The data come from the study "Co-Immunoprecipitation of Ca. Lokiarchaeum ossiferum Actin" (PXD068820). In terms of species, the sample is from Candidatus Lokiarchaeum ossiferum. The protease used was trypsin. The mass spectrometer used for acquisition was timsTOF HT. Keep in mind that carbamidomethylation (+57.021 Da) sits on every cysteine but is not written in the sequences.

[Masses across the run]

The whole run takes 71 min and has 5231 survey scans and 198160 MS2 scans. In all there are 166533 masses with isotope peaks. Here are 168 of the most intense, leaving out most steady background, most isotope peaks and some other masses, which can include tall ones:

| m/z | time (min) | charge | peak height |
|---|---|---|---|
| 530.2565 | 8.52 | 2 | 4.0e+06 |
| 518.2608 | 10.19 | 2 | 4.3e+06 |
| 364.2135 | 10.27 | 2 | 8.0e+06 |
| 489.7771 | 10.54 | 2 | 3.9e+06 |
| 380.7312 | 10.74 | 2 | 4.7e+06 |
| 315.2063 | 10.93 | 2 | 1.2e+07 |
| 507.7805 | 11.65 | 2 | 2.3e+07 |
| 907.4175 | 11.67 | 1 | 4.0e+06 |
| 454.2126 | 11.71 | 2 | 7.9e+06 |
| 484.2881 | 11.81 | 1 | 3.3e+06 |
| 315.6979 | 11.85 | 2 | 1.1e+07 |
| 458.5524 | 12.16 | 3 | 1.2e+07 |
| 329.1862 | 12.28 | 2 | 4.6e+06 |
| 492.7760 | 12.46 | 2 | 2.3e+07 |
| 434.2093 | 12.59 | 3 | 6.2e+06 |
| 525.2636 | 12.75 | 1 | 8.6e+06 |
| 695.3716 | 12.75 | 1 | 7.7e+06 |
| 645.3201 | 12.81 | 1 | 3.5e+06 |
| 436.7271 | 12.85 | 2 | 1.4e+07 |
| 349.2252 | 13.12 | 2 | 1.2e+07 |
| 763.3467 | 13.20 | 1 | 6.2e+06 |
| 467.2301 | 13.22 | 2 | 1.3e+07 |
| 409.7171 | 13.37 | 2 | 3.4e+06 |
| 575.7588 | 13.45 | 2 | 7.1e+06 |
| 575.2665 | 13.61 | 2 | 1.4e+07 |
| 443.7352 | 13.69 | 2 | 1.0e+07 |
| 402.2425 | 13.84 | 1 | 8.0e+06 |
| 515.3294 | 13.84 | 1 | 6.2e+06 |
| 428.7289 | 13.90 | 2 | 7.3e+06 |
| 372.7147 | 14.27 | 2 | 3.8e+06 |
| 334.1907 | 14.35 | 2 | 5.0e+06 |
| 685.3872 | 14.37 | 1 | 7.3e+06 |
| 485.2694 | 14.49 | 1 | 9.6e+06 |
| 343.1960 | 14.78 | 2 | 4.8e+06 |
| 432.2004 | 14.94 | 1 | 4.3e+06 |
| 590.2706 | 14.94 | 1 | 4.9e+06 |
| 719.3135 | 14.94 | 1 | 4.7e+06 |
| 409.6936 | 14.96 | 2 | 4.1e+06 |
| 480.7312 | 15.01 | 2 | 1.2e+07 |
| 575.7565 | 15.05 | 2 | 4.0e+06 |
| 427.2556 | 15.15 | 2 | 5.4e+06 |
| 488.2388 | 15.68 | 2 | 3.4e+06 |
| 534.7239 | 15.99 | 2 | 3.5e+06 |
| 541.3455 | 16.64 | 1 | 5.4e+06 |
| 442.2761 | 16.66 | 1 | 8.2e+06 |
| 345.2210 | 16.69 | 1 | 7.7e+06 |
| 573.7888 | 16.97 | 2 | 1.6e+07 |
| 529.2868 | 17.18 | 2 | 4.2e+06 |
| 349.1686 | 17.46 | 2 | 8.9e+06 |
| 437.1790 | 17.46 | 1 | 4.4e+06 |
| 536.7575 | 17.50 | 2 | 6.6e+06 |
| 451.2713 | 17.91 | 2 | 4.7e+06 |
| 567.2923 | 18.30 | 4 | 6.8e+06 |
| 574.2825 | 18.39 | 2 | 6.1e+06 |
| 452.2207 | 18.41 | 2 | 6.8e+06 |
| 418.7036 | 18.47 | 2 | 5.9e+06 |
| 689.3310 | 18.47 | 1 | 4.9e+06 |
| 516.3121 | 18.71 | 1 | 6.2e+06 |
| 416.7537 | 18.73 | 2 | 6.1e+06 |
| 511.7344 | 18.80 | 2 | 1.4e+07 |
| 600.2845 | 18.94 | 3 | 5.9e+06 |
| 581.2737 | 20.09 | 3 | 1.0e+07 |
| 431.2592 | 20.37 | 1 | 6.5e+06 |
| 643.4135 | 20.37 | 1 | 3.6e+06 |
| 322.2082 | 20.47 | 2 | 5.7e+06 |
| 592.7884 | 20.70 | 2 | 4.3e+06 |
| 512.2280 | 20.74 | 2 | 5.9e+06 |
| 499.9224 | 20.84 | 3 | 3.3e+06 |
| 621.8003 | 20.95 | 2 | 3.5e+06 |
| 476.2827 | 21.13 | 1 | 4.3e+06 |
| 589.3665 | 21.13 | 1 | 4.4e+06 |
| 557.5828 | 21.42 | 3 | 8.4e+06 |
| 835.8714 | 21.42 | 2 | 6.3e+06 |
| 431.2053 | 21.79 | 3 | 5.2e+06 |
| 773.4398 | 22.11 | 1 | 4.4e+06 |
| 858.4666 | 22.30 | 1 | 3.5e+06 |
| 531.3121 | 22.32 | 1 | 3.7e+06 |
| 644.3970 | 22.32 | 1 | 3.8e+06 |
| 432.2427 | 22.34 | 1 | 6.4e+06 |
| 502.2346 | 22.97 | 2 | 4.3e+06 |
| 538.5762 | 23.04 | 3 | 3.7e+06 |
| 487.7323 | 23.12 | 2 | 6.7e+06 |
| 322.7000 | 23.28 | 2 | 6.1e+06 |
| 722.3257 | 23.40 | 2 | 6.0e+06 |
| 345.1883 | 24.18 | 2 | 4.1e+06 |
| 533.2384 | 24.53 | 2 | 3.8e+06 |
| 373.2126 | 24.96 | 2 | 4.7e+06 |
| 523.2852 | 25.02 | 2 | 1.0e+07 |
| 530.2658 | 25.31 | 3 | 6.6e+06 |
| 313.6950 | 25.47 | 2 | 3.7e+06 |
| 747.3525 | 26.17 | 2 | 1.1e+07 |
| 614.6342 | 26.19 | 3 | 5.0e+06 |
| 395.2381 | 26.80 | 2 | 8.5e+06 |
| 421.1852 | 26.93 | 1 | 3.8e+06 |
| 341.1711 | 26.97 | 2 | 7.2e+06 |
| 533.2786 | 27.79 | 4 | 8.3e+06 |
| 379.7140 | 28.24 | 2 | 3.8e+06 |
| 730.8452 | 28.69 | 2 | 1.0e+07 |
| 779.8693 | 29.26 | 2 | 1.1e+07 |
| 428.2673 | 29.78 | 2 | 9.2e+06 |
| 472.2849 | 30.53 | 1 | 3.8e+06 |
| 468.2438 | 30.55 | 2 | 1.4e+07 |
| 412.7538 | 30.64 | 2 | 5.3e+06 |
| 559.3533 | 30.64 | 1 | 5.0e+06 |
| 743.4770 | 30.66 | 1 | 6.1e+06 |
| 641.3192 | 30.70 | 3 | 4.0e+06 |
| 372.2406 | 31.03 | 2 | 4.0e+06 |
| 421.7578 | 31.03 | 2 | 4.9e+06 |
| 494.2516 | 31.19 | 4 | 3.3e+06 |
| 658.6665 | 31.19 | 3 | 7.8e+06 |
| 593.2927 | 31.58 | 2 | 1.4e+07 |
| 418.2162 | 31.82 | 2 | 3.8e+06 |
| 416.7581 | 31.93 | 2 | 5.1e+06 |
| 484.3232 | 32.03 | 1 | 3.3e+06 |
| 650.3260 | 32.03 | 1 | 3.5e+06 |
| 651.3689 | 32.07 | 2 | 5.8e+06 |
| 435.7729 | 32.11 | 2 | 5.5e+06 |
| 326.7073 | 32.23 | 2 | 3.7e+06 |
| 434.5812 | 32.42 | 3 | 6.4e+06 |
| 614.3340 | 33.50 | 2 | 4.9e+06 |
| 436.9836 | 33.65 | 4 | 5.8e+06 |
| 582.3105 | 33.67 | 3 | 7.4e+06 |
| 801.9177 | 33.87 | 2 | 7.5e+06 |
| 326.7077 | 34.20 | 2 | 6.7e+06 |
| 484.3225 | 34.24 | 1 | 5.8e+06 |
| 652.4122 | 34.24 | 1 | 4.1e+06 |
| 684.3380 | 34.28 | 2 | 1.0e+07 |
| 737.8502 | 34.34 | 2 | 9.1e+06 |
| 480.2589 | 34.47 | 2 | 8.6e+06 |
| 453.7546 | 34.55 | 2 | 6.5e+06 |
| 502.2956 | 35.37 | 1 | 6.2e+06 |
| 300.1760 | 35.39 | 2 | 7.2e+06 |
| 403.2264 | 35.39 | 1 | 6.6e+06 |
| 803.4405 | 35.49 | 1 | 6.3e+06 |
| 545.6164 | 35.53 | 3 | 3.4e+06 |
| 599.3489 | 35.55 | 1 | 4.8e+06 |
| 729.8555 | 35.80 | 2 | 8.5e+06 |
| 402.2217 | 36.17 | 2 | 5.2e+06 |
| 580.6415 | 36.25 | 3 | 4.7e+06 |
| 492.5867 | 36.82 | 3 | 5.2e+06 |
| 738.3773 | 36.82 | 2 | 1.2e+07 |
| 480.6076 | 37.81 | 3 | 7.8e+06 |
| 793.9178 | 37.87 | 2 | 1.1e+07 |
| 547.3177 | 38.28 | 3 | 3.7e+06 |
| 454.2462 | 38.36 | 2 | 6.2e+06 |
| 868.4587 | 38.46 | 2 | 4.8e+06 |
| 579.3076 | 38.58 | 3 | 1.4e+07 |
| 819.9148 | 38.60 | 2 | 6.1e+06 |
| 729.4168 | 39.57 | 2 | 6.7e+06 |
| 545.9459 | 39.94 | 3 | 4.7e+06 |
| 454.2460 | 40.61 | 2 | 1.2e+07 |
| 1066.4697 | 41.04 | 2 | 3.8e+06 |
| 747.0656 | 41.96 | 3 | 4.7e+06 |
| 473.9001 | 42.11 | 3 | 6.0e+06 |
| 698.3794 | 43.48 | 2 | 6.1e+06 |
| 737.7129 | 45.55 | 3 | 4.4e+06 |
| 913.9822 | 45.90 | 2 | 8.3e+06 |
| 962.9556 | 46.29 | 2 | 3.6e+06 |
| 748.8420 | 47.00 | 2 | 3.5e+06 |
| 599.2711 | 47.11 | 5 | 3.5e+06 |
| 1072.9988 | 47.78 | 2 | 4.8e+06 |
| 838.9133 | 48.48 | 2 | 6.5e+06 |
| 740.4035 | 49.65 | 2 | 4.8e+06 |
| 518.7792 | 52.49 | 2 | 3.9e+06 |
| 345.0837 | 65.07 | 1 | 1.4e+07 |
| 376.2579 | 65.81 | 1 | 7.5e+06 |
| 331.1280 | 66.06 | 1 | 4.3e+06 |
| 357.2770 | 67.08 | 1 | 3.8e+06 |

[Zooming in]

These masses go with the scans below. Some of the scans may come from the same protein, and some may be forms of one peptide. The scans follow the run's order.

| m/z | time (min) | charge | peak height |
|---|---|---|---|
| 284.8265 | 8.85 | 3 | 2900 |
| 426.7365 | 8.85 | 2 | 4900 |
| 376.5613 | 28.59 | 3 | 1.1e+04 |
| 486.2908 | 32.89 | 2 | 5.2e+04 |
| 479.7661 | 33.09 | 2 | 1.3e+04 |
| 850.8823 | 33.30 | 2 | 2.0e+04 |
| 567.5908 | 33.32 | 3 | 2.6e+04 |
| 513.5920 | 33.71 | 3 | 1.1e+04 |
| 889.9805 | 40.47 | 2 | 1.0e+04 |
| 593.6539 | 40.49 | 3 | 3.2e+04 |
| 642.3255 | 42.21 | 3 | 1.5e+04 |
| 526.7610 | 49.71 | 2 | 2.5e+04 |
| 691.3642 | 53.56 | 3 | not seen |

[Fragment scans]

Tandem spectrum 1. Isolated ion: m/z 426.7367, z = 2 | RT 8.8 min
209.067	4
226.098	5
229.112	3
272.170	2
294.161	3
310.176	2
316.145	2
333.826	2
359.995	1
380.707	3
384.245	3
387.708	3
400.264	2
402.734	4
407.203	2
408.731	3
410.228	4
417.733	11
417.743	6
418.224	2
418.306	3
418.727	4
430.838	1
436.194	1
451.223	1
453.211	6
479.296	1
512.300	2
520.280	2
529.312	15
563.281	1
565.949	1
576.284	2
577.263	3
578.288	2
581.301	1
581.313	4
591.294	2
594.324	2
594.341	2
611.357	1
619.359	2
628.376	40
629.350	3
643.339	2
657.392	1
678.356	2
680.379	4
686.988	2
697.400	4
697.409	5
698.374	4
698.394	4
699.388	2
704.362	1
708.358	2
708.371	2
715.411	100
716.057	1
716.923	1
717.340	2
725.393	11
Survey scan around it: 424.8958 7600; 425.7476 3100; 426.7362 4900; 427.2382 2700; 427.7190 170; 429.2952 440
Candidate: HSVEKPR
Conf.: near certain, 99%
From: Acetate--CoA ligase (NEF87_005086, A0ABY6HZQ2)
Interpreted peaks: y2 272.170; y3 400.264; precursor-H2O 2+ 417.733; precursor-NH3 2+ 418.224; b4 453.211; y4 529.312; b5 581.301; y5-NH3 611.357; y5 628.376; b6 678.356; y6-H2O 697.400; y6-NH3 698.374; y6 715.411

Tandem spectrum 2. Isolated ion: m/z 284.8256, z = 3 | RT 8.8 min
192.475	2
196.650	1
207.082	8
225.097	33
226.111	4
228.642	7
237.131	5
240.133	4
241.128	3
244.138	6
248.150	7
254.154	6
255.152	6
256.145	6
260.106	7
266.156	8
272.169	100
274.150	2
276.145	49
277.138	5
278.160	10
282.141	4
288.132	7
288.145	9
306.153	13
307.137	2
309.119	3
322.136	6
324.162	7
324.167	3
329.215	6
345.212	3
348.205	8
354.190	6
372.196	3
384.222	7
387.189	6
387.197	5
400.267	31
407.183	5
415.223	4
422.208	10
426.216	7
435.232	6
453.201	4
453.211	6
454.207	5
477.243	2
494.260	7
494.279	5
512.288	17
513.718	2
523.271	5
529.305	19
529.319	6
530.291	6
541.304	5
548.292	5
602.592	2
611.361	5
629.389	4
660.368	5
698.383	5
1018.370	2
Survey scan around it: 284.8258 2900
Same neutral mass as scan 1, at another charge and at about the same time. The peaks in common include that scan's b4, y2, y3 and y4.
Candidate: HSVEKPR
Conf.: very likely, 90%
From: Acetate--CoA ligase (NEF87_005086, A0ABY6HZQ2)
Interpreted peaks: b2 225.097; y2 272.169; b3-H2O 306.153; b3 324.167; y3 400.267; b4 453.211; y4-NH3 512.288; y4 529.305; y5-NH3 611.361; y6-NH3 698.383

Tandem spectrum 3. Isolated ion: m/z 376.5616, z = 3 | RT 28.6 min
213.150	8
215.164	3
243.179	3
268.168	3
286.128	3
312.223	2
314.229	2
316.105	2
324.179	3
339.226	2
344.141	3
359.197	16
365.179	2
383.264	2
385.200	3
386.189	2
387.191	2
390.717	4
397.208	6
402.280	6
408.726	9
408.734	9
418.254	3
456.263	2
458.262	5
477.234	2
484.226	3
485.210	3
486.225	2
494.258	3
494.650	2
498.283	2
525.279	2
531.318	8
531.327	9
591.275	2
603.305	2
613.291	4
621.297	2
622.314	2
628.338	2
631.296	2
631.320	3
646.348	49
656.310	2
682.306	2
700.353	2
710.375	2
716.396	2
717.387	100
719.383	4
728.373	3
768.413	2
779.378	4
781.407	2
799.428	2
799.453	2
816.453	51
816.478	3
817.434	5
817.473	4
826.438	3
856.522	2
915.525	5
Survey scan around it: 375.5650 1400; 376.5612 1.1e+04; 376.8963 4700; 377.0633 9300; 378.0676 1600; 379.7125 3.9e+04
Candidate: VLVVADEVKR
Conf.: near certain, 99%
From: Acetate--CoA ligase (NEF87_005086, A0ABY6HZQ2)
Interpreted peaks: b3 312.223; y6 2+ 359.197; int. LVVA 383.264; y3 402.280; y7 2+ 408.734; y8 2+ 458.262; y4 531.327; y5-H2O 628.338; y5 646.348; y6-NH3 700.353; y6 717.387; y7-NH3 799.428; y7 816.453; y8 915.525

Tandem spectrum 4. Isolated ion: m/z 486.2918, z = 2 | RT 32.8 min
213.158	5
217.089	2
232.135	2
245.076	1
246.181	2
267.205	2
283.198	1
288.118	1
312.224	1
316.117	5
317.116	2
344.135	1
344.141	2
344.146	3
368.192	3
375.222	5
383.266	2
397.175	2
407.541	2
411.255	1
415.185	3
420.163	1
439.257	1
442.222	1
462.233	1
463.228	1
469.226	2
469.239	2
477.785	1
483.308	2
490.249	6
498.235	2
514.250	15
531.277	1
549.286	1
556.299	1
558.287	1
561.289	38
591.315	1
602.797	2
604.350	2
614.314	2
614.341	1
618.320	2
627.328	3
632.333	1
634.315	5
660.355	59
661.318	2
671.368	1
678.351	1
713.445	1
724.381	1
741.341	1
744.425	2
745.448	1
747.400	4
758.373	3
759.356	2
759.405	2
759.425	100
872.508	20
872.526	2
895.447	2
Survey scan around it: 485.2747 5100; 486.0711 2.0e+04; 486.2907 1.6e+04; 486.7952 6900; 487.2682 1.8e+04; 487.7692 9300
Compared with scan 3, the neutral mass is about 156.09 Da lighter. Shared peaks include that scan's b3. Shifted by that mass: scan 3's y3 to 246.181 (y2 here), y5 to 490.249 (y4 here), y6 to 561.289 (y5 here), y7 to 660.355 (y6 here), y8 to 759.425 (y7 here).
Candidate: VLVVADEVK
Conf.: near certain, 99%
From: Acetate--CoA ligase (NEF87_005086, A0ABY6HZQ2)
Interpreted peaks: b2 213.158; int. DE 245.076; y2 246.181; b3 312.224; int. DEV 344.146; y3 375.222; int. LVVA 383.266; precursor-NH3 2+ 477.785; y4 490.249; y5 561.289; y6 660.355; y7 759.425; y8 872.508

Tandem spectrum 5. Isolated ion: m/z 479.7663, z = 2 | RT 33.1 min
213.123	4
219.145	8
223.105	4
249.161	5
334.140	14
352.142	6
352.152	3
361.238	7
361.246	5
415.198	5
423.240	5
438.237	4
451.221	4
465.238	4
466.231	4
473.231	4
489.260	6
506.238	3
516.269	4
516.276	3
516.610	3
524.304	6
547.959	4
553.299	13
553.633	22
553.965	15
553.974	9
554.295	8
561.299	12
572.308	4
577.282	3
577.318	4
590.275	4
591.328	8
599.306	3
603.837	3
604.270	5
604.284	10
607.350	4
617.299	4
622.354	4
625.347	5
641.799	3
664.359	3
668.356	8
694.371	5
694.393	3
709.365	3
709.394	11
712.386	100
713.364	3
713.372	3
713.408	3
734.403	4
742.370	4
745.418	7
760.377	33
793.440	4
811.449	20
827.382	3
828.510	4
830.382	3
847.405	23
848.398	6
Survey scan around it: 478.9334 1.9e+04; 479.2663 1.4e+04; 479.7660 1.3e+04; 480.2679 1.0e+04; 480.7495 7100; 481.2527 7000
Candidate: FVSTYLTK
Conf.: near certain, 98%
From: Acetate--CoA ligase (NEF87_005086, A0ABY6HZQ2)
Interpreted peaks: a2 219.145; y3 361.246; y4 524.304; y5-H2O 607.350; y5 625.347; y6-H2O 694.371; y6 712.386; y7-H2O 793.440; y7 811.449

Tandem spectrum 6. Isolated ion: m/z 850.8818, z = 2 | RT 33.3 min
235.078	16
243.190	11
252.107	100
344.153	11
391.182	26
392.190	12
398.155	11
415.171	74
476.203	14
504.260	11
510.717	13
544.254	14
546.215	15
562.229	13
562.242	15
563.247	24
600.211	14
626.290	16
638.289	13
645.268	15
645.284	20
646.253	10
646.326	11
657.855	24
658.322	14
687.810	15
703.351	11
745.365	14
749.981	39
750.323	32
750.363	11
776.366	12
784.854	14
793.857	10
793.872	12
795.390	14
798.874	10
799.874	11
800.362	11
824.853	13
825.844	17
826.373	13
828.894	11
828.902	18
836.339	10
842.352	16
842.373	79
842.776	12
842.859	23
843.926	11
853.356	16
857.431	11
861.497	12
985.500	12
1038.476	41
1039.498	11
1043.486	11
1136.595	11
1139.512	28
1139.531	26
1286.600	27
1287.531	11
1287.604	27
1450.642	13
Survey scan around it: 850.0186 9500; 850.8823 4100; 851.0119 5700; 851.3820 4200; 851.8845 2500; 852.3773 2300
Candidate: NHYFTGDYAQIDEK
Conf.: near certain, 99%
From: Acetate--CoA ligase (NEF87_005086, A0ABY6HZQ2)
Interpreted peaks: b2-NH3 235.078; b2 252.107; y3 391.182; b3 415.171; y4 504.260; b4 562.242; b5-H2O 645.284; b5-NH3 646.253; y6 703.351; y13-H2O 2+ 784.854; y13 2+ 793.857; precursor-NH3 2+ 842.373; y9 1038.476; y10 1139.531; y11 1286.600; y11 iso1 1287.604

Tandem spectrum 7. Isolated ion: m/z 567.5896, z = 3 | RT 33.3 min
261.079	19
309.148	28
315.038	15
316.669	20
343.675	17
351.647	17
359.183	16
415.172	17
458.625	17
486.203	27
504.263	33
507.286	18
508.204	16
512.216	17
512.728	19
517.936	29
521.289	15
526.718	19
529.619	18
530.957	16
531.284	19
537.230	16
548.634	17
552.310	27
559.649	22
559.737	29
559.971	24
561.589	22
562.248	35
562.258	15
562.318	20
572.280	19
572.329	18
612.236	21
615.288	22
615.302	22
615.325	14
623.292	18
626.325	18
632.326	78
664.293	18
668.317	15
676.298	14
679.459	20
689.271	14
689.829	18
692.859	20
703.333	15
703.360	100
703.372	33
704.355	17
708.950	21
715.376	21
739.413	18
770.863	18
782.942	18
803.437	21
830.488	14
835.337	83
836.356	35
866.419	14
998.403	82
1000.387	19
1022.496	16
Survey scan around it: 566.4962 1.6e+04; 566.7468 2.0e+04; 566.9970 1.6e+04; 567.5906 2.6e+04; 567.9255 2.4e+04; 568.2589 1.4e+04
Same neutral mass as scan 6, at another charge and at about the same time. The peaks in common include that scan's b3, b4, y4 and y6.
Candidate: NHYFTGDYAQIDEK
Conf.: very likely, 90%
From: Acetate--CoA ligase (NEF87_005086, A0ABY6HZQ2)
Interpreted peaks: y5 2+ 316.669; y6-NH3 2+ 343.675; b6-H2O 2+ 351.647; b3 415.172; y4 504.263; b9-NH3 2+ 526.718; precursor-H2O 3+ 561.589; b4 562.248; y5-NH3 615.302; y5 632.326; y6 703.360; b7 835.337; y7 866.419; b8 998.403

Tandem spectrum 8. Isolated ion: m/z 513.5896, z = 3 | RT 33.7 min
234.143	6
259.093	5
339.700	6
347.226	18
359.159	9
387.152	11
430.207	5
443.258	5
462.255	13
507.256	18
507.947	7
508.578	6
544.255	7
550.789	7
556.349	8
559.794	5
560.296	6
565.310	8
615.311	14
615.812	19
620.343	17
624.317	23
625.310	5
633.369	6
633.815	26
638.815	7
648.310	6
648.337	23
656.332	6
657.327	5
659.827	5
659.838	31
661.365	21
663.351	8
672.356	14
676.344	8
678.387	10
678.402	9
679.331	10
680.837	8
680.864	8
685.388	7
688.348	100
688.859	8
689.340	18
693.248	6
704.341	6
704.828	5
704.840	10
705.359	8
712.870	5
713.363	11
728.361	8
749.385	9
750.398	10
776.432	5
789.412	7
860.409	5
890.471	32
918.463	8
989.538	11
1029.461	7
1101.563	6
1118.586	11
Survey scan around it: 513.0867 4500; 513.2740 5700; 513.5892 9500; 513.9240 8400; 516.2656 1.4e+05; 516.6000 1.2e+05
Candidate: YGAEEVNKWDLSK
Conf.: near certain, 99%
From: Acetate--CoA ligase (NEF87_005086, A0ABY6HZQ2)
Interpreted peaks: y2 234.143; int. EE 259.093; y3 347.226; int. GAEE 387.152; int. KWD 430.207; y4 462.255; int. NKWD 544.255; y9-H2O 2+ 550.789; y9 2+ 559.794; y9 2+ iso1 560.296; y10-H2O 2+ 615.311; y10-NH3 2+ 615.812; y10 2+ 624.317; y5 648.337; y11 2+ 659.838; y12-H2O 2+ 679.331; y12 2+ 688.348; y6 776.432; y7 890.471; y8 989.538; y9-NH3 1101.563; y9 1118.586

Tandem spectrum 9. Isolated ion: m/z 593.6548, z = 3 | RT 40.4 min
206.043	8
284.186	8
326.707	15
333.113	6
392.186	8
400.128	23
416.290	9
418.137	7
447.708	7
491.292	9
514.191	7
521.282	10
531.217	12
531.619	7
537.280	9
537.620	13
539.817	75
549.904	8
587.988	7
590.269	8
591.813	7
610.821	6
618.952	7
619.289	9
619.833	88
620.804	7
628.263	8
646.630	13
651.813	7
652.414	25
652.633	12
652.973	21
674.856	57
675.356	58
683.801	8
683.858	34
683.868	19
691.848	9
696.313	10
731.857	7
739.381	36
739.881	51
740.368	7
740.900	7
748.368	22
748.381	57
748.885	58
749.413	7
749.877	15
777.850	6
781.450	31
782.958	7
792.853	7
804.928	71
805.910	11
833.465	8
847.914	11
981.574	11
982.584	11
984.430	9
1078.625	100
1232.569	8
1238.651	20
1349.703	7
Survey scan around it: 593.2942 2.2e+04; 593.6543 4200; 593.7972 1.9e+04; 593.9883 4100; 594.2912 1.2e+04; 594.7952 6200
Candidate: GIIEQCPSIEHVAVVK
Conf.: near certain, 99%
From: Acetate--CoA ligase (NEF87_005086, A0ABY6HZQ2)
Interpreted peaks: y6 2+ 326.707; int. EQC-H2O 400.128; y4 416.290; int. EQC 418.137; y9 2+ 491.292; y10 2+ 539.817; precursor-NH3 3+ 587.988; y11-H2O 2+ 610.821; y11 2+ 619.833; y6 652.414; y12-H2O 2+ 674.856; y12-NH3 2+ 675.356; y12 2+ 683.858; y13-H2O 2+ 739.381; y13-NH3 2+ 739.881; y13 2+ 748.381; y13 2+ iso1 748.885; y7 781.450; y14 2+ 804.928; y9 981.574; y9 iso1 982.584; y10 1078.625; y11 1238.651; y12-NH3 1349.703

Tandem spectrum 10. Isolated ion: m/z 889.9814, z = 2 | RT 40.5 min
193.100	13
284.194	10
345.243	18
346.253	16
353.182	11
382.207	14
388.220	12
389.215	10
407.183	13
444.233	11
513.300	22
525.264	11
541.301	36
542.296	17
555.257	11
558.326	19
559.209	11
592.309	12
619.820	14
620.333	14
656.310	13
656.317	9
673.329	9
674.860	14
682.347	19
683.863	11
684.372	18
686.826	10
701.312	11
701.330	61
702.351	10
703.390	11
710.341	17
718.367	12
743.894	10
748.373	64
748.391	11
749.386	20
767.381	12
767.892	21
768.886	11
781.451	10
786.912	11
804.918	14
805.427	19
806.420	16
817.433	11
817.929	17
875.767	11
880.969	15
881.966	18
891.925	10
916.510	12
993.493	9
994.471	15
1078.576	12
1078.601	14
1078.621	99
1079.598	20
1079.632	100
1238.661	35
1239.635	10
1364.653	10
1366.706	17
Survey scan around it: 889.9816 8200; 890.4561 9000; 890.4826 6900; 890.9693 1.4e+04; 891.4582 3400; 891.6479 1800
The same neutral mass as scan 9, at another charge and at about the same time. The peaks in common include scan 9's y7, y10, y11, y11 2+, y12 2+, y13 2+ and y14 2+.
Candidate: GIIEQCPSIEHVAVVK
Conf.: near certain, 99%
From: Acetate--CoA ligase (NEF87_005086, A0ABY6HZQ2)
Interpreted peaks: b3 284.194; y3 345.243; a5 513.300; b5 541.301; y11 2+ 619.820; b12-H2O 2+ 673.329; y12-H2O 2+ 674.860; b12 2+ 682.347; y12 2+ 683.863; b6 701.330; y13 2+ 748.391; b14 2+ 767.381; y7 781.451; y14 2+ 804.918; y14 2+ iso1 805.427; precursor-H2O 2+ 880.969; y10 1078.621; y10 iso1 1079.632; y11 1238.661; y12 1366.706

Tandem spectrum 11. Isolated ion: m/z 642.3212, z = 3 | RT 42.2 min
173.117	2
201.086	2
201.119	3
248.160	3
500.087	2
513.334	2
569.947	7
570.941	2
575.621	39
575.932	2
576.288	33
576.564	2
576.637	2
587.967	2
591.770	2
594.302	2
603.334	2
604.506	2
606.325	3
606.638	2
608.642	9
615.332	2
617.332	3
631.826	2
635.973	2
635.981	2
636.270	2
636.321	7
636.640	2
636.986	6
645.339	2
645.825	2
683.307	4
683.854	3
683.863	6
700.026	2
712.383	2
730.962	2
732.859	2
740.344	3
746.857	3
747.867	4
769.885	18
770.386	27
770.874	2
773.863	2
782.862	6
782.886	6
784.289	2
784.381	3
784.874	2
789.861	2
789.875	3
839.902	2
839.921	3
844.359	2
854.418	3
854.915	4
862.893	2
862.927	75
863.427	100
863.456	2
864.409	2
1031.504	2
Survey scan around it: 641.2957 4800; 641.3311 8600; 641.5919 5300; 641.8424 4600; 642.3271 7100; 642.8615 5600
Candidate: TVWGDHDRFVSTYLTK
Conf.: very likely, 90%
From: Acetate--CoA ligase (NEF87_005086, A0ABY6HZQ2)
Interpreted peaks: y2 248.160; y14 3+ 575.621; y10-H2O 2+ 606.325; y15 3+ 608.642; y10 2+ 615.332; precursor-H2O 3+ 636.321; precursor-NH3 3+ 636.640; y11 2+ 683.863; y6 712.383; y12-NH3 2+ 732.859; y13 2+ 769.885; y13 2+ iso1 770.386; b13-H2O 2+ 773.863; b13 2+ 782.862; y14-NH3 2+ 854.418; y14-NH3 2+ iso1 854.915; y14 2+ 862.927; y14 2+ iso1 863.427

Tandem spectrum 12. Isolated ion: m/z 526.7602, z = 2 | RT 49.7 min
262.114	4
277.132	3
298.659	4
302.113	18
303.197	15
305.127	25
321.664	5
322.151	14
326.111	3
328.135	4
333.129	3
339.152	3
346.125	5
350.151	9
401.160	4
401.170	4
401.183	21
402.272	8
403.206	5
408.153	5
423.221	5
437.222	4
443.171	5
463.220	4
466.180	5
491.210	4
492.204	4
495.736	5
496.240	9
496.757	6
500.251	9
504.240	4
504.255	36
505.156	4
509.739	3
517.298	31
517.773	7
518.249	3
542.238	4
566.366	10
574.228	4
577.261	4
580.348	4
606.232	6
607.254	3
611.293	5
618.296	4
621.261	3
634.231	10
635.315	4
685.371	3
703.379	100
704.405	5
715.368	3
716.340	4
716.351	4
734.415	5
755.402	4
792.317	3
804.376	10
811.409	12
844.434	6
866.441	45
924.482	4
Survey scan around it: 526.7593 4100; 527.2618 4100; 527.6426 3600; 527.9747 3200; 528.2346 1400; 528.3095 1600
Candidate: WYWDVVGK
Conf.: near certain, 99%
From: Acetate--CoA ligase (NEF87_005086, A0ABY6HZQ2)
Interpreted peaks: b2 350.151; int. WDV 401.183; y4 402.272; int. WDVV 500.251; y5 517.298; precursor-NH3 2+ 518.249; y6-H2O 685.371; y6 703.379; y7 866.441

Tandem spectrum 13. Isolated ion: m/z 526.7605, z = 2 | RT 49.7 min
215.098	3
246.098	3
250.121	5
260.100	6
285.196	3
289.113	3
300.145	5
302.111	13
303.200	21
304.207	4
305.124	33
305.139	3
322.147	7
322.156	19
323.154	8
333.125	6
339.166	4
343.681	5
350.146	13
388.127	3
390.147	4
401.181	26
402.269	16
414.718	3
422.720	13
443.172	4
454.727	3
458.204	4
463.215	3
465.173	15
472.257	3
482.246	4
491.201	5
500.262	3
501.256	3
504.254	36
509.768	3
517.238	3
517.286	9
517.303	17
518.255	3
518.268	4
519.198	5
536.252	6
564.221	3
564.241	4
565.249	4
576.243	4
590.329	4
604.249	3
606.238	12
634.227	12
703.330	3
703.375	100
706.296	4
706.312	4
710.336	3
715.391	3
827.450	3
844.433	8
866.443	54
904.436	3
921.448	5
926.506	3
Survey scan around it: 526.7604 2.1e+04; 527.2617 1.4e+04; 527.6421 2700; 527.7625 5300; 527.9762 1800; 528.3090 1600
The same precursor as scan 12 and at about the same time. The peaks in common include scan 12's b2, y4, y5, y6 and y7.
Candidate: WYWDVVGK
Conf.: near certain, 99%
From: Acetate--CoA ligase (NEF87_005086, A0ABY6HZQ2)
Interpreted peaks: int. WD 302.111; y3 303.200; a2 322.156; y6-NH3 2+ 343.681; b2 350.146; int. WDV 401.181; y4 402.269; int. YWD 465.173; y5-NH3 500.262; y5 517.303; precursor-NH3 2+ 518.255; int. YWDV 564.241; y6 703.375; y7 866.443

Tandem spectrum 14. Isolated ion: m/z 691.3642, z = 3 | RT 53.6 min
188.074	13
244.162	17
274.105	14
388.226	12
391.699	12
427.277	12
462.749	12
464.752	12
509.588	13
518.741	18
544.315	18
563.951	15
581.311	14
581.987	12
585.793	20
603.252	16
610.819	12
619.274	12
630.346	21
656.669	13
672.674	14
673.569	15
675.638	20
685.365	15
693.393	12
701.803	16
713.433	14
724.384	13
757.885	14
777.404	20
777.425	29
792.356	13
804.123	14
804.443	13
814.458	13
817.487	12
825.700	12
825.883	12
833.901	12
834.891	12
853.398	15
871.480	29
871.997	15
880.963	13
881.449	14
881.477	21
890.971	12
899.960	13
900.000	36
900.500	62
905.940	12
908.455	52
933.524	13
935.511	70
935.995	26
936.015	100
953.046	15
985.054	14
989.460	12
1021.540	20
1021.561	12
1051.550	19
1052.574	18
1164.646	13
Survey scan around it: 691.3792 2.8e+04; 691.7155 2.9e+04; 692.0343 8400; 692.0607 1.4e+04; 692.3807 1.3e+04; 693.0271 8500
Candidate: AMAGPAVKPEVIMFSDALPK
Conf.: very likely, 90%
From: Acetate--CoA ligase (NEF87_005086, A0ABY6HZQ2)
Interpreted peaks: y2 244.162; int. SDA 274.105; y6 630.346; precursor-H2O 3+ 685.365; y16 2+ 871.480; y17 2+ 900.000; y17 2+ iso1 900.500; y8 908.455; y18 2+ 935.511; y18 2+ iso1 936.015; y9 1021.540; b11 1051.550; b12 1164.646

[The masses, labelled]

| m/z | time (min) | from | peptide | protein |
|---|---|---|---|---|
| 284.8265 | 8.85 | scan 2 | HSVEKPR | Acetate--CoA ligase (A0ABY6HZQ2) |
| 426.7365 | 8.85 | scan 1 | HSVEKPR | Acetate--CoA ligase (A0ABY6HZQ2) |
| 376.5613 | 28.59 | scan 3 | VLVVADEVKR | Acetate--CoA ligase (A0ABY6HZQ2) |
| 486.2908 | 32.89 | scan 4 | VLVVADEVK | Acetate--CoA ligase (A0ABY6HZQ2) |
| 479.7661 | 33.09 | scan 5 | FVSTYLTK | Acetate--CoA ligase (A0ABY6HZQ2) |
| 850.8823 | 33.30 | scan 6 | NHYFTGDYAQIDEK | Acetate--CoA ligase (A0ABY6HZQ2) |
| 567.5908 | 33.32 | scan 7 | NHYFTGDYAQIDEK | Acetate--CoA ligase (A0ABY6HZQ2) |
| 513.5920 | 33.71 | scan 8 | YGAEEVNKWDLSK | Acetate--CoA ligase (A0ABY6HZQ2) |
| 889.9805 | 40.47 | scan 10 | GIIEQCPSIEHVAVVK | Acetate--CoA ligase (A0ABY6HZQ2) |
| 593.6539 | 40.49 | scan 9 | GIIEQCPSIEHVAVVK | Acetate--CoA ligase (A0ABY6HZQ2) |
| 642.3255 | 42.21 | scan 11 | TVWGDHDRFVSTYLTK | Acetate--CoA ligase (A0ABY6HZQ2) |
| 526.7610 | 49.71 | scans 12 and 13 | WYWDVVGK | Acetate--CoA ligase (A0ABY6HZQ2) |
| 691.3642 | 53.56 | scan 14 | AMAGPAVKPEVIMFSDALPK | Acetate--CoA ligase (A0ABY6HZQ2) |

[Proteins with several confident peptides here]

- Scans 1, 2, 3, 4, 5, 6, 7, 8, 9, 10, 11, 12, 13 and 14: 10 peptides of Acetate--CoA ligase (NEF87_005086, A0ABY6HZQ2). These scans cover residues 36-42, 187-196, 209-224, 380-392, 410-417, 497-512, 515-528 and 606-625 of its 672 residues.